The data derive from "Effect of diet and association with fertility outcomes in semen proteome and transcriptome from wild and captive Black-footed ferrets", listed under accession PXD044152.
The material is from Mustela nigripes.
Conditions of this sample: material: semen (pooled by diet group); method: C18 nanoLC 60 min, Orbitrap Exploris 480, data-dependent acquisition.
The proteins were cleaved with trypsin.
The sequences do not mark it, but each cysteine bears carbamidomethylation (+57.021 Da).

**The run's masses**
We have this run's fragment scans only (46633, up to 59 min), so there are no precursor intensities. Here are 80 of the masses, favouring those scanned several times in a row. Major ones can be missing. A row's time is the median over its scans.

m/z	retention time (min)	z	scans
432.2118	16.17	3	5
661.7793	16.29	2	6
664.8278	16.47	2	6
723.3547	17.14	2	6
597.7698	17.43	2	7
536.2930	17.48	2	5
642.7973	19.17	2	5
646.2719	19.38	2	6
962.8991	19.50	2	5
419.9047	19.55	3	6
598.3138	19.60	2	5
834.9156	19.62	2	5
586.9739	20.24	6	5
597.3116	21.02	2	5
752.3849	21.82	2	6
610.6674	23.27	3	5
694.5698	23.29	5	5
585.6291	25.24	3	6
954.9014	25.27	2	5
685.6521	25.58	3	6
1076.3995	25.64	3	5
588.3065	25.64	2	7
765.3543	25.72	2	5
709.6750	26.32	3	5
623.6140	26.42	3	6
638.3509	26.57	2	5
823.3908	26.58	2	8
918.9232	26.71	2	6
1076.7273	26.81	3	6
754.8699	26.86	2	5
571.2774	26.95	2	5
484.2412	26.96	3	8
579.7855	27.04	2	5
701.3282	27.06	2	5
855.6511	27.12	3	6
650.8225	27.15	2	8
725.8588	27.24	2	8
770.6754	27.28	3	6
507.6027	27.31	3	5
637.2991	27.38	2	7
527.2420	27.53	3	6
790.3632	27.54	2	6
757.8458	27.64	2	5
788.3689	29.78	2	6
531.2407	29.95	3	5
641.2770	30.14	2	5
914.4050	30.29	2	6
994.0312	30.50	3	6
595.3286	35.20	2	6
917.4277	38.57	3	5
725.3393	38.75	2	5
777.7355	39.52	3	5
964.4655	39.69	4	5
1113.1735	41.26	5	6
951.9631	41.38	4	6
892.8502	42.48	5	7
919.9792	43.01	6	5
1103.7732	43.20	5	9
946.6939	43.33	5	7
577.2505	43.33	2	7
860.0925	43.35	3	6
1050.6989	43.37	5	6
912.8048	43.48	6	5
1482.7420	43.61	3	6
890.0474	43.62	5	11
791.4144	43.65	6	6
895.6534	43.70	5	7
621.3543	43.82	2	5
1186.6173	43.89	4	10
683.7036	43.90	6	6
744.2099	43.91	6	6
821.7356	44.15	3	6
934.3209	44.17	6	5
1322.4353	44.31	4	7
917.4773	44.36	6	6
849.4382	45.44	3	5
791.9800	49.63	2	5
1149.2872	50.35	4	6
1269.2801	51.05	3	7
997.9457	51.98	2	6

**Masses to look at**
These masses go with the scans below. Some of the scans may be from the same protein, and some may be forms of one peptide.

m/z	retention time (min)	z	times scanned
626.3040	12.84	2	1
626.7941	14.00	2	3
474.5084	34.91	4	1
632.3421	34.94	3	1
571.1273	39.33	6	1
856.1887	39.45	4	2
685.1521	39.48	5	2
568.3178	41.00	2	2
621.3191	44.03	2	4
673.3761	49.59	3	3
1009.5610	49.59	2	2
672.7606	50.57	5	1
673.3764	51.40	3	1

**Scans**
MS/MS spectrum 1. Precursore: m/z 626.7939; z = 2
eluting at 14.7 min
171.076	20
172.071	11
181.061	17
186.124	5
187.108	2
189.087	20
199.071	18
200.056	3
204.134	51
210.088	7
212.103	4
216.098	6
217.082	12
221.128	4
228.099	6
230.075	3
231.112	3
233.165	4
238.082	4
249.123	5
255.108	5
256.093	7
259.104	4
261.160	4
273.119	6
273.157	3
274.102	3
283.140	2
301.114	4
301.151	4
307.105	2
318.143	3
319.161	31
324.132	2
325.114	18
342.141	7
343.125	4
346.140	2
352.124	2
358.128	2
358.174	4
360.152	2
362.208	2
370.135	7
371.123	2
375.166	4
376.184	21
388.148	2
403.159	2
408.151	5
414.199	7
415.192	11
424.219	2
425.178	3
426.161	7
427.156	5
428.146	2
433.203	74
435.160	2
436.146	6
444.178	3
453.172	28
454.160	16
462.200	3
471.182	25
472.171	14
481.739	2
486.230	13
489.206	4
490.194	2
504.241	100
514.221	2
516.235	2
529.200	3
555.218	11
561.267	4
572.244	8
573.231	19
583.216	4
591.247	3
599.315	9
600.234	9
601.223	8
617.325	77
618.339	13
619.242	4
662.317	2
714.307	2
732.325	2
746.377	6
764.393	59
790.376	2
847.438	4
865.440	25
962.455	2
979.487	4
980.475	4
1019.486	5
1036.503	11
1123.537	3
Labelled peaks:
172.07,int(GN)
186.12,y_2-H2O
187.11,y_2-NH3
189.09,a_2
199.07,b_2-H2O
204.13,y_2
216.10,int(NT)
217.08,b_2
221.13,int(TF-CO)
230.08,int(GGN(deam))
231.11,int(TF-H2O)
233.17,int(FL-CO)
249.12,int(TF)
255.11,int(GNT-H2O)
256.09,b_3-H2O
259.10,int(SGN)
261.16,int(FL)
273.12,int(GNT)
274.10,b_3
301.11,int(AGGN(deam))
301.15,y_3-H2O
319.16,y_3
358.17,y_4-H2O
360.15,a_4
362.21,int(TFL)
370.14,b_4-H2O
371.12,b_4-NH3
376.18,y_4
388.15,b_4
424.22,y_9-H2O 2+
433.20,y_5
471.18,b_5-H2O
472.17,b_5-NH3
504.24,y_6
617.33,y_7
619.24,b_6-NH3
732.33,b_7-NH3
764.39,y_8
847.44,y_9-H2O
865.44,y_9
962.46,y_10-NH3
979.49,y_10
1019.49,y_11-NH3
1036.50,y_11
1123.54,y_12
Candidate: ESGNTFLAGGN(deam)GK [very strong, 99%]

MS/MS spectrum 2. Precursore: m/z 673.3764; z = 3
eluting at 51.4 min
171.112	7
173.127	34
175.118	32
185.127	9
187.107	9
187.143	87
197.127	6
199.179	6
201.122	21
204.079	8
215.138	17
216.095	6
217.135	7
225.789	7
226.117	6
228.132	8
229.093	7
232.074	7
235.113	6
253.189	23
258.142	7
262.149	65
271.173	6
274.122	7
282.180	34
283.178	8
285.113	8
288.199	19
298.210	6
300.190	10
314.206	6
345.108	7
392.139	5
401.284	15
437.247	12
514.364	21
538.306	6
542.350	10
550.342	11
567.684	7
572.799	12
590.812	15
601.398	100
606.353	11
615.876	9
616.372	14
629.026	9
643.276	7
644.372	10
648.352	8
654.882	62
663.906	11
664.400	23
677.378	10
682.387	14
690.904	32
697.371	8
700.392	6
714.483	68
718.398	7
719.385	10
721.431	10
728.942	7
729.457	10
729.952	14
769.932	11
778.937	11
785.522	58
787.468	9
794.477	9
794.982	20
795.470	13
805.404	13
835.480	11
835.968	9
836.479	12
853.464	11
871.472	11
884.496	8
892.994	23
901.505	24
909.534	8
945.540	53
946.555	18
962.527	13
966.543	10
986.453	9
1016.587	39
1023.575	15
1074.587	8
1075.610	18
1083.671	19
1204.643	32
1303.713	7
Labelled peaks:
175.12,y_1
187.11,b_2
216.10,int(GTG)
271.17,y_2-NH3
282.18,b_3-H2O
288.20,y_2
300.19,b_3
314.21,int(SII)
401.28,y_3
514.36,y_4
601.40,y_5
697.37,b_8-H2O
714.48,y_6
785.52,y_7
853.46,b_10-H2O
871.47,b_10
945.54,y_8
1016.59,y_9
1204.64,y_11
1303.71,y_12
Candidate: VSIIGTGSVGMACAISILLR [very strong, 99%]

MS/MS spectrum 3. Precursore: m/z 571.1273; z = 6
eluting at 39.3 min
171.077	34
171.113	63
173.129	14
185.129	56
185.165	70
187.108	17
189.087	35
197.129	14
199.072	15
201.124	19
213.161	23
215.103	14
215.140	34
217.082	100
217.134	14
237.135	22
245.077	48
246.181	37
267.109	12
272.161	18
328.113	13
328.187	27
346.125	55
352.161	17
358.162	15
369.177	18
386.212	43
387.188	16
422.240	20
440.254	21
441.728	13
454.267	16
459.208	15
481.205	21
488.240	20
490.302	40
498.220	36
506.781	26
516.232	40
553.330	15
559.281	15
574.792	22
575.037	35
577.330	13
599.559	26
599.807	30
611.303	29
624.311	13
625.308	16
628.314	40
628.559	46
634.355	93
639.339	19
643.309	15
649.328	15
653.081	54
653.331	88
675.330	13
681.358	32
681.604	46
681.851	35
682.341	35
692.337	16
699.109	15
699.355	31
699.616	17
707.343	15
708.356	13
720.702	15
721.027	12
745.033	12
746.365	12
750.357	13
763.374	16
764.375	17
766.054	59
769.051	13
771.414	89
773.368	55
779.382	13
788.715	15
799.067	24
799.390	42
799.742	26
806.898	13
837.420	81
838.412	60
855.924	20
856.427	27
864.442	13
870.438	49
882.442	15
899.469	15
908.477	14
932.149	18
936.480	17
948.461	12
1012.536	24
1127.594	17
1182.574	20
Labelled peaks:
171.11,b_2
197.13,y_3 2+
246.18,y_2
272.16,b_3
328.11,int(TDE-H2O)
328.19,int(LVD)
346.13,int(TDE)
352.16,int(DVH)
358.16,int(DEL)
369.18,b_4-H2O
386.21,y_7 2+
387.19,b_4
441.73,y_8-NH3 2+
459.21,int(LTDE)
481.21,int(DVHE)
490.30,y_4
498.22,b_5-H2O
506.78,y_9 2+
516.23,b_5
577.33,y_5
611.30,b_6-H2O
634.36,y_6
682.34,b_7-H2O
764.38,y_14-H2O 2+
766.05,y_20 3+
771.41,y_7
773.37,y_14 2+
799.07,y_21 3+
837.42,y_15 2+
870.44,y_23 3+
882.44,y_8-NH3
899.47,y_8
1127.59,y_10
Candidate: GLTDELALVDVHEDKLKGETMDLQHGSPFVK [very strong, 99%]

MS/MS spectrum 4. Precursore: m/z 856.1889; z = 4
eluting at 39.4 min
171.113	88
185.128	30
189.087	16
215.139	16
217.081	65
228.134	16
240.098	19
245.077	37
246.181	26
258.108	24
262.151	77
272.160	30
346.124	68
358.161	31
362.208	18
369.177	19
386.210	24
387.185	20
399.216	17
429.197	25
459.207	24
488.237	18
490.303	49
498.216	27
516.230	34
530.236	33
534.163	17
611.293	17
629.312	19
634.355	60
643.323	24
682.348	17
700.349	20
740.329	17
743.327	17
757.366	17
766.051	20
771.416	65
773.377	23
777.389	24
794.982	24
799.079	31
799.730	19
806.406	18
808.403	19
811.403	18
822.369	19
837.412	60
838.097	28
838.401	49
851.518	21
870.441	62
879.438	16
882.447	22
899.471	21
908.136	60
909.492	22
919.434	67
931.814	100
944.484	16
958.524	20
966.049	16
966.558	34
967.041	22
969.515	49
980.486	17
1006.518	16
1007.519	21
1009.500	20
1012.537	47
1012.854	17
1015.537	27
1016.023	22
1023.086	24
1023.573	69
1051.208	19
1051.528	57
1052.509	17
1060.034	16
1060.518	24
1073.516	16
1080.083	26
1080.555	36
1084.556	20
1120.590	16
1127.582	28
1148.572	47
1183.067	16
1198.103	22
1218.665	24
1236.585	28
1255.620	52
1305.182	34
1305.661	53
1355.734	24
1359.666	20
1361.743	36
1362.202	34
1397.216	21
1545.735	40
The same neutral mass as scan 3, in a different charge state and at about the same time. The peaks in common include that scan's y_7 2+, y_8, y_10, y_14 2+, y_15 2+, y_20 3+, y_21 3+ and y_23 3+.
Labelled peaks:
171.11,b_2
185.13,int(LA)
189.09,int(TD-CO)
215.14,int(LT)
217.08,int(TD)
245.08,int(DE)
246.18,y_2
272.16,b_3
346.12,int(TDE)
358.16,int(DEL)
369.18,b_4-H2O
386.21,y_7 2+
387.19,b_4
429.20,int(DELA)
459.21,int(LTDE)
488.24,a_5
490.30,y_4
498.22,b_5-H2O
516.23,b_5
629.31,b_6
634.36,y_6
682.35,b_7-H2O
700.35,b_7
766.05,y_20 3+
771.42,y_7
773.38,y_14 2+
799.08,y_21 3+
837.41,y_15 2+
870.44,y_23 3+
882.45,y_8-NH3
899.47,y_8
908.14,y_24 3+
931.81,y_25 3+
969.52,y_26 3+
1006.52,y_18-H2O 2+
1084.56,y_29 3+
1127.58,y_10
1148.57,y_20 2+
1198.10,y_21 2+
1255.62,y_22 2+
1359.67,y_12
1397.22,y_25 2+
1545.74,y_14
Candidate: GLTDELALVDVHEDKLKGETMDLQHGSPFVK [very strong, 99%]
Likely also present: TFLLYEQAQEEIAR, 2+, precursor 855.94. Ions: b_3 362.21, y_8 944.48, y_9 1073.52, y_10 1236.59

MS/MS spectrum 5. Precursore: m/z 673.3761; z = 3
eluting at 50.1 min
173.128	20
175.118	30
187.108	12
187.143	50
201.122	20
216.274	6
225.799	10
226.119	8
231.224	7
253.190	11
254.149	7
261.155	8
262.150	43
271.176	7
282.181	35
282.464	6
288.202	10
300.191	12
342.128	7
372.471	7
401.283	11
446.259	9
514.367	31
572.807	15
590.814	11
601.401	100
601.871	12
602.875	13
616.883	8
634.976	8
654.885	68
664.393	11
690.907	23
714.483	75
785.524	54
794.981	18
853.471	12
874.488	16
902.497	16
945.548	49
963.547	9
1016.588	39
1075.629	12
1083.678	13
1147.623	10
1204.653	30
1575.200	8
Same precursor as scan 2. Recurring here: that scan's y_3, y_4, y_5, y_6, y_7, y_8, y_9 and y_11.
Labelled peaks:
173.13,int(SI-CO)
175.12,y_1
187.11,b_2
201.12,int(SI)
271.18,y_2-NH3
282.18,b_3-H2O
288.20,y_2
300.19,b_3
401.28,y_3
514.37,y_4
601.40,y_5
714.48,y_6
785.52,y_7
853.47,b_10-H2O
945.55,y_8
1016.59,y_9
1147.62,y_10
1204.65,y_11
Candidate: VSIIGTGSVGMACAISILLR [very strong, 99%]

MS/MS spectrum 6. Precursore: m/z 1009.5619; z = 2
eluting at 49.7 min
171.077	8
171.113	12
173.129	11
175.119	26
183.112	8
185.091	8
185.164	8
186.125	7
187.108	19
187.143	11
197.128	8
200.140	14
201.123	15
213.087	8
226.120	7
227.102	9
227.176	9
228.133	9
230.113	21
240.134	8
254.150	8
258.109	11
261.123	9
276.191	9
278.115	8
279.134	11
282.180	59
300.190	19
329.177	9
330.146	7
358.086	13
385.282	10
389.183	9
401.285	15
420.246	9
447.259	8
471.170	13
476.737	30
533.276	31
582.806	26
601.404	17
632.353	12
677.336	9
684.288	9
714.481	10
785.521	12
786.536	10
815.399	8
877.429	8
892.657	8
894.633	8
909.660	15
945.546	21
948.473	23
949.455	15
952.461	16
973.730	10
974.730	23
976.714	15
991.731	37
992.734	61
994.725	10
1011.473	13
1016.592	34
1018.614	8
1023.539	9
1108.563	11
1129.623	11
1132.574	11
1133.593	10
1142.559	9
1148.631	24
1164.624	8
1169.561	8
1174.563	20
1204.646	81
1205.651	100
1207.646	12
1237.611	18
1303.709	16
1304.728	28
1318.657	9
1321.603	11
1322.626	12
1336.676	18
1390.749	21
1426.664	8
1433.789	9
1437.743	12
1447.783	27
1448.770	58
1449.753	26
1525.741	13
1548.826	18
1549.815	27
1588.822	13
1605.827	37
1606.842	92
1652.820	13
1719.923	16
Same neutral mass as scan 2, in a different charge state, but 2 min earlier. Shared peaks include scan 2's y_3, y_5, y_6, y_7, y_8, y_9, y_11 and y_12.
Labelled peaks:
175.12,y_1
187.11,b_2
282.18,b_3-H2O
300.19,b_3
401.29,y_3
601.40,y_5
714.48,y_6
785.52,y_7
945.55,y_8
1016.59,y_9
1129.62,y_10-H2O
1204.65,y_11
1205.65,y_11 13C
1303.71,y_12
1390.75,y_13
1447.78,y_14
1548.83,y_15
1588.82,y_16-NH3
1605.83,y_16
Candidate: VSIIGTGSVGMACAISILLR [very strong, 99%]

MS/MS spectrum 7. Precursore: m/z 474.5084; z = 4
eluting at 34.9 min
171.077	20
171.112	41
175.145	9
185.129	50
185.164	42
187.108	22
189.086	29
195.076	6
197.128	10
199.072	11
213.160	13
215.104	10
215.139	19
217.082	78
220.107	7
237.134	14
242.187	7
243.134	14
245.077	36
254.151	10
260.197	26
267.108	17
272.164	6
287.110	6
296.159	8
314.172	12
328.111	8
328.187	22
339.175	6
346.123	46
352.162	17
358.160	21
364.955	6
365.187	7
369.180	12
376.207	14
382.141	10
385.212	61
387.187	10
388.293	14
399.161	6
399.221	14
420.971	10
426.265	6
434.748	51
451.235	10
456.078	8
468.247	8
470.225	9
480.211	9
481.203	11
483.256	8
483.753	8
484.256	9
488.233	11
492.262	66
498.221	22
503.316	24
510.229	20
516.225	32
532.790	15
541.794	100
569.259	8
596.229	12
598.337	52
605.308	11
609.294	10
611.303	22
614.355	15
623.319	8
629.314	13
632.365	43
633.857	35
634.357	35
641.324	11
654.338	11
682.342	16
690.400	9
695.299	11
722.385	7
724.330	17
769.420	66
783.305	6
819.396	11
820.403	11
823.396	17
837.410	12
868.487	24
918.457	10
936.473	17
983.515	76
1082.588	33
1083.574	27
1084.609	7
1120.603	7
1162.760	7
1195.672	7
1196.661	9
Against scan 3, this peptide measures about 1526.72 Da lighter. Recurring here: that scan's b_2, b_3, b_4 and b_5.
Labelled peaks:
171.11,b_2
185.13,int(LA)
185.16,int(LV-CO)
187.11,int(VD-CO)
189.09,int(TD-CO)
197.13,int(LT-H2O)
199.07,int(TD-H2O)
213.16,int(LV)
215.10,int(VD)
215.14,int(LT)
217.08,int(TD)
237.13,int(VH)
242.19,y_2-H2O
243.13,int(EL)
245.08,int(DE)
254.15,b_3-H2O
260.20,y_2
267.11,int(HE)
272.16,b_3
296.16,int(ELA-H2O)
314.17,int(ELA)
328.11,int(TDE-H2O)
328.19,int(LVD)
346.12,int(TDE)
352.16,int(DVH)
358.16,int(DEL)
369.18,b_4-H2O
376.21,y_6-H2O 2+
385.21,y_6 2+
387.19,b_4
388.29,y_3
399.22,y_10 3+
434.75,y_7 2+
481.20,int(DVHE)
483.26,y_8-H2O 2+
483.75,y_8-NH3 2+
484.26,y_8-NH3 2+ 13C
488.23,a_5
492.26,y_8 2+
498.22,b_5-H2O
503.32,y_4
510.23,int(HEDK)
516.23,b_5
532.79,y_9-H2O 2+
541.79,y_9 2+
598.34,y_10 2+
611.30,b_6-H2O
614.36,y_5-H2O
623.32,b_12-H2O 2+
629.31,b_6
632.37,y_5
633.86,y_11 2+
634.36,y_11 2+ 13C
682.34,b_7-H2O
690.40,y_12 2+
769.42,y_6
868.49,y_7
983.52,y_8
1082.59,y_9
1195.67,y_10
Candidate: GLTDELALVDVHEDKLK [very strong, 99%]

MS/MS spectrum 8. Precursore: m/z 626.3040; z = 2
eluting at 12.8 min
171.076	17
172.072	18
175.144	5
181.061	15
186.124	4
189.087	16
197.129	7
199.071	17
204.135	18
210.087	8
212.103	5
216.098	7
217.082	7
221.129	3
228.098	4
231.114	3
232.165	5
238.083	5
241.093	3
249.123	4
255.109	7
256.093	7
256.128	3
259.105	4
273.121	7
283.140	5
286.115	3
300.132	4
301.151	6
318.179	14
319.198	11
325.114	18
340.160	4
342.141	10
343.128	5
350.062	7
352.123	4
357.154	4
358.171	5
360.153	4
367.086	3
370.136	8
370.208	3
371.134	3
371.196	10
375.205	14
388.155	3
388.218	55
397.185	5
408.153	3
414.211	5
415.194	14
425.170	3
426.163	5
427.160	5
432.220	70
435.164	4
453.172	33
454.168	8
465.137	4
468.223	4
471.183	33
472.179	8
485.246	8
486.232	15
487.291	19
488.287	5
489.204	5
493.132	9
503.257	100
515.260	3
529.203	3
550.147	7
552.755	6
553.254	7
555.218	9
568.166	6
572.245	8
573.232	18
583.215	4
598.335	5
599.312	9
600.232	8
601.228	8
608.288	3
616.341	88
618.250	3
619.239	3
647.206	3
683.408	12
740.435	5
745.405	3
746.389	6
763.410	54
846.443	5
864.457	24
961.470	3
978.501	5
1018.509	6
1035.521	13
Against scan 1, this peptide measures about 0.98 Da lighter. Recurring here: scan 1's b_2 and y_2. Moved by the same mass: that scan's y_3 to 318.18, y_5 to 432.22, y_6 to 503.26, y_7 to 616.34, y_8 to 763.41.
Labelled peaks:
172.07,int(GN)
186.12,y_2-H2O
189.09,a_2
199.07,b_2-H2O
204.14,y_2
216.10,int(NT)
217.08,b_2
221.13,int(TF-CO)
231.11,int(TF-H2O)
241.09,int(SGN-H2O)
249.12,int(TF)
255.11,int(GNT-H2O)
256.09,b_3-H2O
259.11,int(SGN)
273.12,int(GNT)
286.12,int(GGNG)
300.13,int(AGGN)
301.15,y_3-NH3
318.18,y_3
358.17,y_4-NH3
360.15,int(SGNT)
370.14,b_4-H2O
415.19,y_5-NH3
432.22,y_5
471.18,b_5-H2O
486.23,y_6-NH3
503.26,y_6
599.31,y_7-NH3
616.34,y_7
618.25,b_6-H2O
619.24,b_6-NH3
746.39,y_8-NH3
763.41,y_8
846.44,y_9-H2O
864.46,y_9
961.47,y_10-NH3
978.50,y_10
1035.52,y_11
Candidate: ESGNTFLAGGNGK [very strong, 99%]

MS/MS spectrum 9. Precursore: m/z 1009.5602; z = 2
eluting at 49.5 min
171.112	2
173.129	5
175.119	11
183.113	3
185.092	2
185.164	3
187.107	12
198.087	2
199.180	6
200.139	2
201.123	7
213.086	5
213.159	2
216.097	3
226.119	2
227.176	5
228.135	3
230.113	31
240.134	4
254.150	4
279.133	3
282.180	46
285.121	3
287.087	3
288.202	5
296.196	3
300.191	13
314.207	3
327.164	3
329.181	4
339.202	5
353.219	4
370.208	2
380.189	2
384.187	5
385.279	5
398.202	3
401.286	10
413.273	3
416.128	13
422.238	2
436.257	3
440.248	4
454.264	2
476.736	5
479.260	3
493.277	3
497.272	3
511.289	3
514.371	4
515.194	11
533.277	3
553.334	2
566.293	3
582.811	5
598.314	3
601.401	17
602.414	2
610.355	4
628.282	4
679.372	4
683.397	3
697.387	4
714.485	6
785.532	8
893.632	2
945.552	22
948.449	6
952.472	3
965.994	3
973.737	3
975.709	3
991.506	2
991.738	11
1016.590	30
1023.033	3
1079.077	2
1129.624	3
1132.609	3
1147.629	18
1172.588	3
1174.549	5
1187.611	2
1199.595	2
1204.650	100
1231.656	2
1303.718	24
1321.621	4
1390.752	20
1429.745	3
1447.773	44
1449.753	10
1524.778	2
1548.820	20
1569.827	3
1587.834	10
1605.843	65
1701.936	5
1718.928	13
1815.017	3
Same neutral mass as scan 5, in a different charge state. Shared peaks include that scan's y_3, y_4, y_5, y_6, y_8, y_9, y_10 and y_11.
Labelled peaks:
171.11,int(IG)
173.13,int(SI-CO)
175.12,y_1
183.11,int(SI-H2O)
187.11,b_2
198.09,int(GTG-H2O)
199.18,int(II-CO)
201.12,int(SI)
216.10,int(GTG)
227.18,int(II)
282.18,b_3-H2O
288.20,y_2
296.20,int(SII-H2O)
300.19,b_3
314.21,int(SII)
329.18,int(IGTG)
385.28,a_4
401.29,y_3
413.27,b_4
514.37,y_4
553.33,b_6-H2O
601.40,y_5
610.36,b_7-H2O
697.39,b_8-H2O
714.49,y_6
945.55,y_8
1016.59,y_9
1129.62,y_10-H2O
1147.63,y_10
1204.65,y_11
1303.72,y_12
1390.75,y_13
1447.77,y_14
1548.82,y_15
1587.83,y_16-H2O
1605.84,y_16
1718.93,y_17
Candidate: VSIIGTGSVGMACAISILLR [very strong, 99%]

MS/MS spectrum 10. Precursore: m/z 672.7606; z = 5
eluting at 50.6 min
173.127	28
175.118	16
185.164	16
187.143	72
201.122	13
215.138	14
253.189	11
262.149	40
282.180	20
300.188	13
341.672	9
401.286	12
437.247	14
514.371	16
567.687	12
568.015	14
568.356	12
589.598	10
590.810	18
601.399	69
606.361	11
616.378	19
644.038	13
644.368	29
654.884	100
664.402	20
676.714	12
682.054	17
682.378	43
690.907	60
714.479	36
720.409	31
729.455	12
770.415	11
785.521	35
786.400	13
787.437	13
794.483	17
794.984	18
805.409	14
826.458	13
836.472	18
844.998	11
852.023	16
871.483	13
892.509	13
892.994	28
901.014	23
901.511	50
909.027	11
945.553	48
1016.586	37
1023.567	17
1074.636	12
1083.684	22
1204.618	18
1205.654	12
Labelled peaks:
175.12,y_1
282.18,int(VSI-H2O)
300.19,int(VSI)
401.29,y_3
514.37,y_4
601.40,y_5
714.48,y_6
785.52,y_7
945.55,y_8
1016.59,y_9
Candidate: NFASEEAVPHNKVSIIGTGSVGM(ox)ACAISILLR at M+2 [moderate, 70%] or N(deam)FASEEAVPHNKVSIIGTGSVGM(ox)ACAISILLR at M+1 [very weak, 10%] or NFASEEAVPHN(deam)KVSIIGTGSVGM(ox)ACAISILLR at M+1 [very weak, 5%]
The 1 Da shift has two readings: isotope or deamidation.

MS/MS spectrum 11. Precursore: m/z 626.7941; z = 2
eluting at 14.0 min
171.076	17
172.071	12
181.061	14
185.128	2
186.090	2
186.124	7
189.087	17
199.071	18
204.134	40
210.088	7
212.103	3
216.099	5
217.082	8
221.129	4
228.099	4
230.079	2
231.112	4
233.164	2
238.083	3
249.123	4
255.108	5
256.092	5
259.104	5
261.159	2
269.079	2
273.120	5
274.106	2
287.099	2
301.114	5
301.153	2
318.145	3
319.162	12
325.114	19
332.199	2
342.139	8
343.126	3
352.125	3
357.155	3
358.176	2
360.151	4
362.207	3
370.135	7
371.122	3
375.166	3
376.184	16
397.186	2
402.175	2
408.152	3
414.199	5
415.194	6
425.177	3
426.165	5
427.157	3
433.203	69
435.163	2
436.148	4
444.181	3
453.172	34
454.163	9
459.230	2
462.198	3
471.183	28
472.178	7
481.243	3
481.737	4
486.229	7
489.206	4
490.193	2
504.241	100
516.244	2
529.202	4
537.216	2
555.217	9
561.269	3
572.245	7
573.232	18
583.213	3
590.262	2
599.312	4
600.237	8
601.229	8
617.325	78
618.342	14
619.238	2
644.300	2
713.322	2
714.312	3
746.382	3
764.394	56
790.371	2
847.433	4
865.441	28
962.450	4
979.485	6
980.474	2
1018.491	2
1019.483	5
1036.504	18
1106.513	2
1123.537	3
The same precursor as scan 1. Shared peaks include scan 1's y_5, y_6, y_7, y_8, y_9, y_10, y_11 and y_12.
Labelled peaks:
172.07,int(GN)
185.13,int(LA)
186.12,y_2-H2O
189.09,a_2
199.07,b_2-H2O
204.13,y_2
216.10,int(NT)
217.08,b_2
221.13,int(TF-CO)
230.08,int(GGN(deam))
231.11,int(TF-H2O)
233.16,int(FL-CO)
249.12,int(TF)
255.11,int(GNT-H2O)
256.09,b_3-H2O
259.10,int(SGN)
261.16,int(FL)
273.12,int(GNT)
274.11,b_3
287.10,int(GGN(deam)G)
301.11,int(AGGN(deam))
301.15,y_3-H2O
319.16,y_3
332.20,int(FLA)
360.15,int(SGNT)
362.21,int(TFL)
370.14,b_4-H2O
371.12,b_4-NH3
376.18,y_4
433.20,y_5
471.18,b_5-H2O
481.24,y_10-H2O 2+
481.74,y_10-NH3 2+
504.24,y_6
617.33,y_7
619.24,b_6-NH3
764.39,y_8
847.43,y_9-H2O
865.44,y_9
962.45,y_10-NH3
979.49,y_10
1018.49,y_11-H2O
1019.48,y_11-NH3
1036.50,y_11
1106.51,y_12-NH3
1123.54,y_12
Candidate: ESGNTFLAGGN(deam)GK [very strong, 99%]

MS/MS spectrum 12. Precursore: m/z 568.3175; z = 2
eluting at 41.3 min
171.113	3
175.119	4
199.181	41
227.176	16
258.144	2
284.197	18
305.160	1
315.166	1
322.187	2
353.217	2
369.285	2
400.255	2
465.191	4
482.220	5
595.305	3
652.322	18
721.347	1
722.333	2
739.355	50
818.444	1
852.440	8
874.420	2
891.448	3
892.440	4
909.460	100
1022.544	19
Labelled peaks:
171.11,int(LG)
175.12,y_1
199.18,a_2
227.18,b_2
258.14,int(GLS)
284.20,b_3
305.16,y_2-NH3
315.17,int(GLSG)
322.19,y_2
465.19,y_3-NH3
482.22,y_3
595.31,y_4
652.32,y_5
721.35,y_6-H2O
722.33,y_6-NH3
739.36,y_6
852.44,y_7
891.45,y_8-H2O
892.44,y_8-NH3
909.46,y_8
1022.54,y_9
Candidate: ILGLSGLCFR [very strong, 99%]

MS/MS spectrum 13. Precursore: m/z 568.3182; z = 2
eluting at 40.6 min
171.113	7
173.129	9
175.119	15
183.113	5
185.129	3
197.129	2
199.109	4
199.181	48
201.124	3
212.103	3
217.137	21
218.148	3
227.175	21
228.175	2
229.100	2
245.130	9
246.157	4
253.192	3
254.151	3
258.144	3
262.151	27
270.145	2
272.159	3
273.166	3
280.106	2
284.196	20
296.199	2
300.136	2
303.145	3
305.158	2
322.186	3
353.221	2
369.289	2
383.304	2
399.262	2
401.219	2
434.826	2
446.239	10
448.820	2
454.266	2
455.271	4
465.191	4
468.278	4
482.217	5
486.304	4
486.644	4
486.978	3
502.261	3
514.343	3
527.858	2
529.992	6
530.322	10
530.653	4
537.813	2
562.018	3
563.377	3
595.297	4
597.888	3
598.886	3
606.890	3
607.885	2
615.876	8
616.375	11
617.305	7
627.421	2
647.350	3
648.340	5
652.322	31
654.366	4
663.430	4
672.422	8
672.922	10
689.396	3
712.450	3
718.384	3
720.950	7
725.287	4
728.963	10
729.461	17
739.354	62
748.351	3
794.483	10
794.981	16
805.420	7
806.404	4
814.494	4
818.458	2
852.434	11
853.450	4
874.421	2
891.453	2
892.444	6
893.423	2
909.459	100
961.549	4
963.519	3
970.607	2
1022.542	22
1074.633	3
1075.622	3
Same precursor as scan 12. The peaks in common include that scan's y_2, y_3, y_4, y_5, y_6, y_7, y_8 and y_9.
Labelled peaks:
171.11,int(LG)
173.13,int(LS-CO)
175.12,y_1
183.11,int(LS-H2O)
199.18,a_2
201.12,int(LS)
227.18,b_2
258.14,int(GLS)
284.20,b_3
305.16,y_2-NH3
322.19,y_2
465.19,y_3-NH3
482.22,y_3
595.30,y_4
652.32,y_5
739.35,y_6
852.43,y_7
891.45,y_8-H2O
909.46,y_8
1022.54,y_9
Candidate: ILGLSGLCFR [very strong, 99%]

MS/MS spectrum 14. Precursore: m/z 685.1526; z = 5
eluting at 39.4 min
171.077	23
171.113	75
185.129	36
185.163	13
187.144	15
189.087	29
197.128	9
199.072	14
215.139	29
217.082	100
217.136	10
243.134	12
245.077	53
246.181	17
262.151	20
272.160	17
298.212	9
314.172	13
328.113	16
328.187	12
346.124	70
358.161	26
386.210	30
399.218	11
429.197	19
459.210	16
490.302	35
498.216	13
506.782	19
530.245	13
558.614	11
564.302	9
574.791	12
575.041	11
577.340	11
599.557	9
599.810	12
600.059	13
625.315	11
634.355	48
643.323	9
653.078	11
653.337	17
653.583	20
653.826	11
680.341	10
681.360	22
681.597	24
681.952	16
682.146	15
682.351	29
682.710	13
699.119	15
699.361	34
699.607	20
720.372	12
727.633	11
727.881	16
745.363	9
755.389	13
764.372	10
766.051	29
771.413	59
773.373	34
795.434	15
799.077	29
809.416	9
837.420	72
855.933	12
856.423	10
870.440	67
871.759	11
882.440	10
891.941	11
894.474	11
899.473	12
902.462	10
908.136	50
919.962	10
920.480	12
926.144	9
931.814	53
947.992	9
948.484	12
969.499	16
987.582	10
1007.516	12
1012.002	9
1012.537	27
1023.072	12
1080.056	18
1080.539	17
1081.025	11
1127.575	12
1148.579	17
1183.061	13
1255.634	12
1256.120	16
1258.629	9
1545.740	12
Same neutral mass as scan 4, in a different charge state and at about the same time. The peaks in common include that scan's y_20 2+, y_20 3+, y_21 3+, y_22 2+, y_23 3+, y_24 3+, y_25 3+ and y_26 3+.
Labelled peaks:
171.11,b_2
185.13,int(LA)
187.14,int(LT-CO)
189.09,int(TD-CO)
197.13,y_3 2+
199.07,int(TD-H2O)
215.14,int(LT)
217.08,int(TD)
243.13,int(EL)
245.08,int(DE)
246.18,y_2
272.16,b_3
298.21,int(LAL)
314.17,int(ELA)
328.11,int(TDE-H2O)
328.19,int(LVD)
346.12,int(TDE)
358.16,int(DEL)
386.21,y_7 2+
429.20,int(DELA)
459.21,int(LTDE)
490.30,y_4
498.22,b_5-H2O
506.78,y_9 2+
558.61,y_15 3+
564.30,y_10 2+
577.34,y_5
634.36,y_6
680.34,y_12 2+
682.35,b_7-H2O
720.37,y_19 3+
745.36,b_14-H2O 2+
764.37,y_14-H2O 2+
766.05,y_20 3+
771.41,y_7
773.37,y_14 2+
795.43,b_8-H2O
799.08,y_21 3+
809.42,b_15-H2O 2+
837.42,y_15 2+
870.44,y_23 3+
882.44,y_8-NH3
899.47,y_8
908.14,y_24 3+
931.81,y_25 3+
969.50,y_26 3+
1012.54,y_27 3+
1080.06,y_19 2+
1127.58,y_10
1148.58,y_20 2+
1255.63,y_22 2+
1258.63,y_11
1545.74,y_14
Candidate: GLTDELALVDVHEDKLKGETMDLQHGSPFVK [very strong, 99%]

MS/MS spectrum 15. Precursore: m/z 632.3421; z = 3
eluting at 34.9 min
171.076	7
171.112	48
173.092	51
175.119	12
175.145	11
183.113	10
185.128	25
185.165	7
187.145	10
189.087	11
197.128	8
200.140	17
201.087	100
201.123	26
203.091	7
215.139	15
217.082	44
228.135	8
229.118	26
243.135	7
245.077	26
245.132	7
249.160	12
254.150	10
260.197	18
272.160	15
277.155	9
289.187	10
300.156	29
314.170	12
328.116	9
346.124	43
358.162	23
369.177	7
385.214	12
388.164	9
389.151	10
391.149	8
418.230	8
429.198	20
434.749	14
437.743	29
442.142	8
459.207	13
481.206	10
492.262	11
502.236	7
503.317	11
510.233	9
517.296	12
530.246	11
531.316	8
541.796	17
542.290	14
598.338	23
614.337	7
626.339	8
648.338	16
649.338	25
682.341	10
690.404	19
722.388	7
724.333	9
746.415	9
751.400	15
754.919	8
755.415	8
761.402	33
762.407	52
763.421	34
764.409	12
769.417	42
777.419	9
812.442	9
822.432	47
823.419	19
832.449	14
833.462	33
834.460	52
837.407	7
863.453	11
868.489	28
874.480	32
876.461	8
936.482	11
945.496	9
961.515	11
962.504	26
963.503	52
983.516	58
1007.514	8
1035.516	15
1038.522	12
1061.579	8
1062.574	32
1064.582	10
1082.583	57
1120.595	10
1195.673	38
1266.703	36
The same neutral mass as scan 7, in a different charge state and at about the same time. The peaks in common include scan 7's y_7 2+, y_8, y_8 2+, y_9, y_9 2+, y_10, y_10 2+ and y_12 2+.
Labelled peaks:
171.11,b_2
254.15,b_3-H2O
260.20,y_2
272.16,b_3
314.17,int(ELA)
328.12,int(TDE-H2O)
346.12,int(TDE)
358.16,int(DEL)
369.18,b_4-H2O
385.21,y_6 2+
434.75,y_7 2+
459.21,int(LTDE)
481.21,int(DVHE)
492.26,y_8 2+
503.32,y_4
510.23,int(HEDK)
541.80,y_9 2+
598.34,y_10 2+
626.34,precursor-H2O 3+
682.34,b_7-H2O
690.40,y_12 2+
754.92,y_13 2+
755.42,y_13 2+ 13C
769.42,y_6
812.44,y_14 2+
868.49,y_7
983.52,y_8
1064.58,y_9-H2O
1082.58,y_9
1195.67,y_10
1266.70,y_11
Candidate: GLTDELALVDVHEDKLK [very strong, 99%]
Likely also present: AEVEAIMEQLK, 2+, precursor 630.83. Ions: b_2 201.09, b_3 300.16, b_4 429.20, y_4 517.30, y_5 648.34

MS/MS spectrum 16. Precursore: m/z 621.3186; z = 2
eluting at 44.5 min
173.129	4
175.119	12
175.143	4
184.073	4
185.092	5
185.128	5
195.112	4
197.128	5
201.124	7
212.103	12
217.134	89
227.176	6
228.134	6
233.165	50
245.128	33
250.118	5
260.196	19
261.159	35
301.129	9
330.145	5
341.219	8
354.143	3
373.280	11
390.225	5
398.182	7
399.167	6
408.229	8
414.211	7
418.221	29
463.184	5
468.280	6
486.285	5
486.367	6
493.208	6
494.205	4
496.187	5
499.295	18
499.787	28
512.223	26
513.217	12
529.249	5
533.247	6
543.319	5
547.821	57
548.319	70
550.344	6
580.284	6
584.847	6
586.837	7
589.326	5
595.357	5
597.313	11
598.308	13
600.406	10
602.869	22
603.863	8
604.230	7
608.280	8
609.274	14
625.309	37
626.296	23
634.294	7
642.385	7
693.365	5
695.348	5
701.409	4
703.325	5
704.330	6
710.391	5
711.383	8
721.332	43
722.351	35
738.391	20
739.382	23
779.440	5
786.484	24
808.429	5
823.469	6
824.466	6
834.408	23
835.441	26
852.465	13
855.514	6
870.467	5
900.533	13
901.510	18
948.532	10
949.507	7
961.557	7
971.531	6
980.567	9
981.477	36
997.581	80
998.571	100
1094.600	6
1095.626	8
Labelled peaks:
175.12,y_1
233.17,a_2
261.16,b_2
408.23,b_3
418.22,y_3
533.25,y_4
634.29,y_5
721.33,y_6
834.41,y_7
981.48,y_8
Candidate: FLFISTDWGR [very strong, 99%]
Likely also present: FPPNWNILIK, 2+, precursor 621.35. Ions: b_2 245.13, y_2 260.20, y_3 373.28, y_4 486.37, y_5 600.41, y_6 786.48, y_7 900.53, y_8 997.58

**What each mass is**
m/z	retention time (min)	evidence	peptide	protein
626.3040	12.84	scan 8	ESGNTFLAGGNGK	ZG16B
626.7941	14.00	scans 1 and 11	ESGNTFLAGGN(deam)GK	ZG16B
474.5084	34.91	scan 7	GLTDELALVDVHEDKLK	L-lactate dehydrogenase (A0A8U0NHL0)
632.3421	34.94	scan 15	GLTDELALVDVHEDKLK	L-lactate dehydrogenase (A0A8U0NHL0)
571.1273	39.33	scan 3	GLTDELALVDVHEDKLKGETMDLQHGSPFVK	L-lactate dehydrogenase (A0A8U0NHL0)
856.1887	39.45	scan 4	GLTDELALVDVHEDKLKGETMDLQHGSPFVK	L-lactate dehydrogenase (A0A8U0NHL0)
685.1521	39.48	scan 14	GLTDELALVDVHEDKLKGETMDLQHGSPFVK	L-lactate dehydrogenase (A0A8U0NHL0)
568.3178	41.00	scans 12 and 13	ILGLSGLCFR	ZG16B
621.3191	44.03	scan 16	FLFISTDWGR	ZG16B
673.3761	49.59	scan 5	VSIIGTGSVGMACAISILLR	L-lactate dehydrogenase (A0A8U0NHL0)
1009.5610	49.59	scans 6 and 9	VSIIGTGSVGMACAISILLR	L-lactate dehydrogenase (A0A8U0NHL0)
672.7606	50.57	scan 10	NFASEEAVPHNKVSIIGTGSVGM(ox)ACAISILLR at M+2 (uncertain)	L-lactate dehydrogenase (A0A8U0NHL0)
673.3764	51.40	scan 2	VSIIGTGSVGMACAISILLR	L-lactate dehydrogenase (A0A8U0NHL0)

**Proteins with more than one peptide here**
- Scans 1, 8, 11, 12, 13 and 16: 3 peptides of Zymogen granule protein 16 homolog B (ZG16B, A0A8U0SUI6, Mustela putorius). These scans cover residues 96-105, 112-124 and 135-144 of its 167 residues.
- Scans 2, 3, 4, 5, 6, 7, 9, 10, 14 and 15: 4 peptides of L-lactate dehydrogenase (LOC101686916, A0A8U0NHL0, Mustela putorius). These scans cover residues 54-116 of its 375 residues.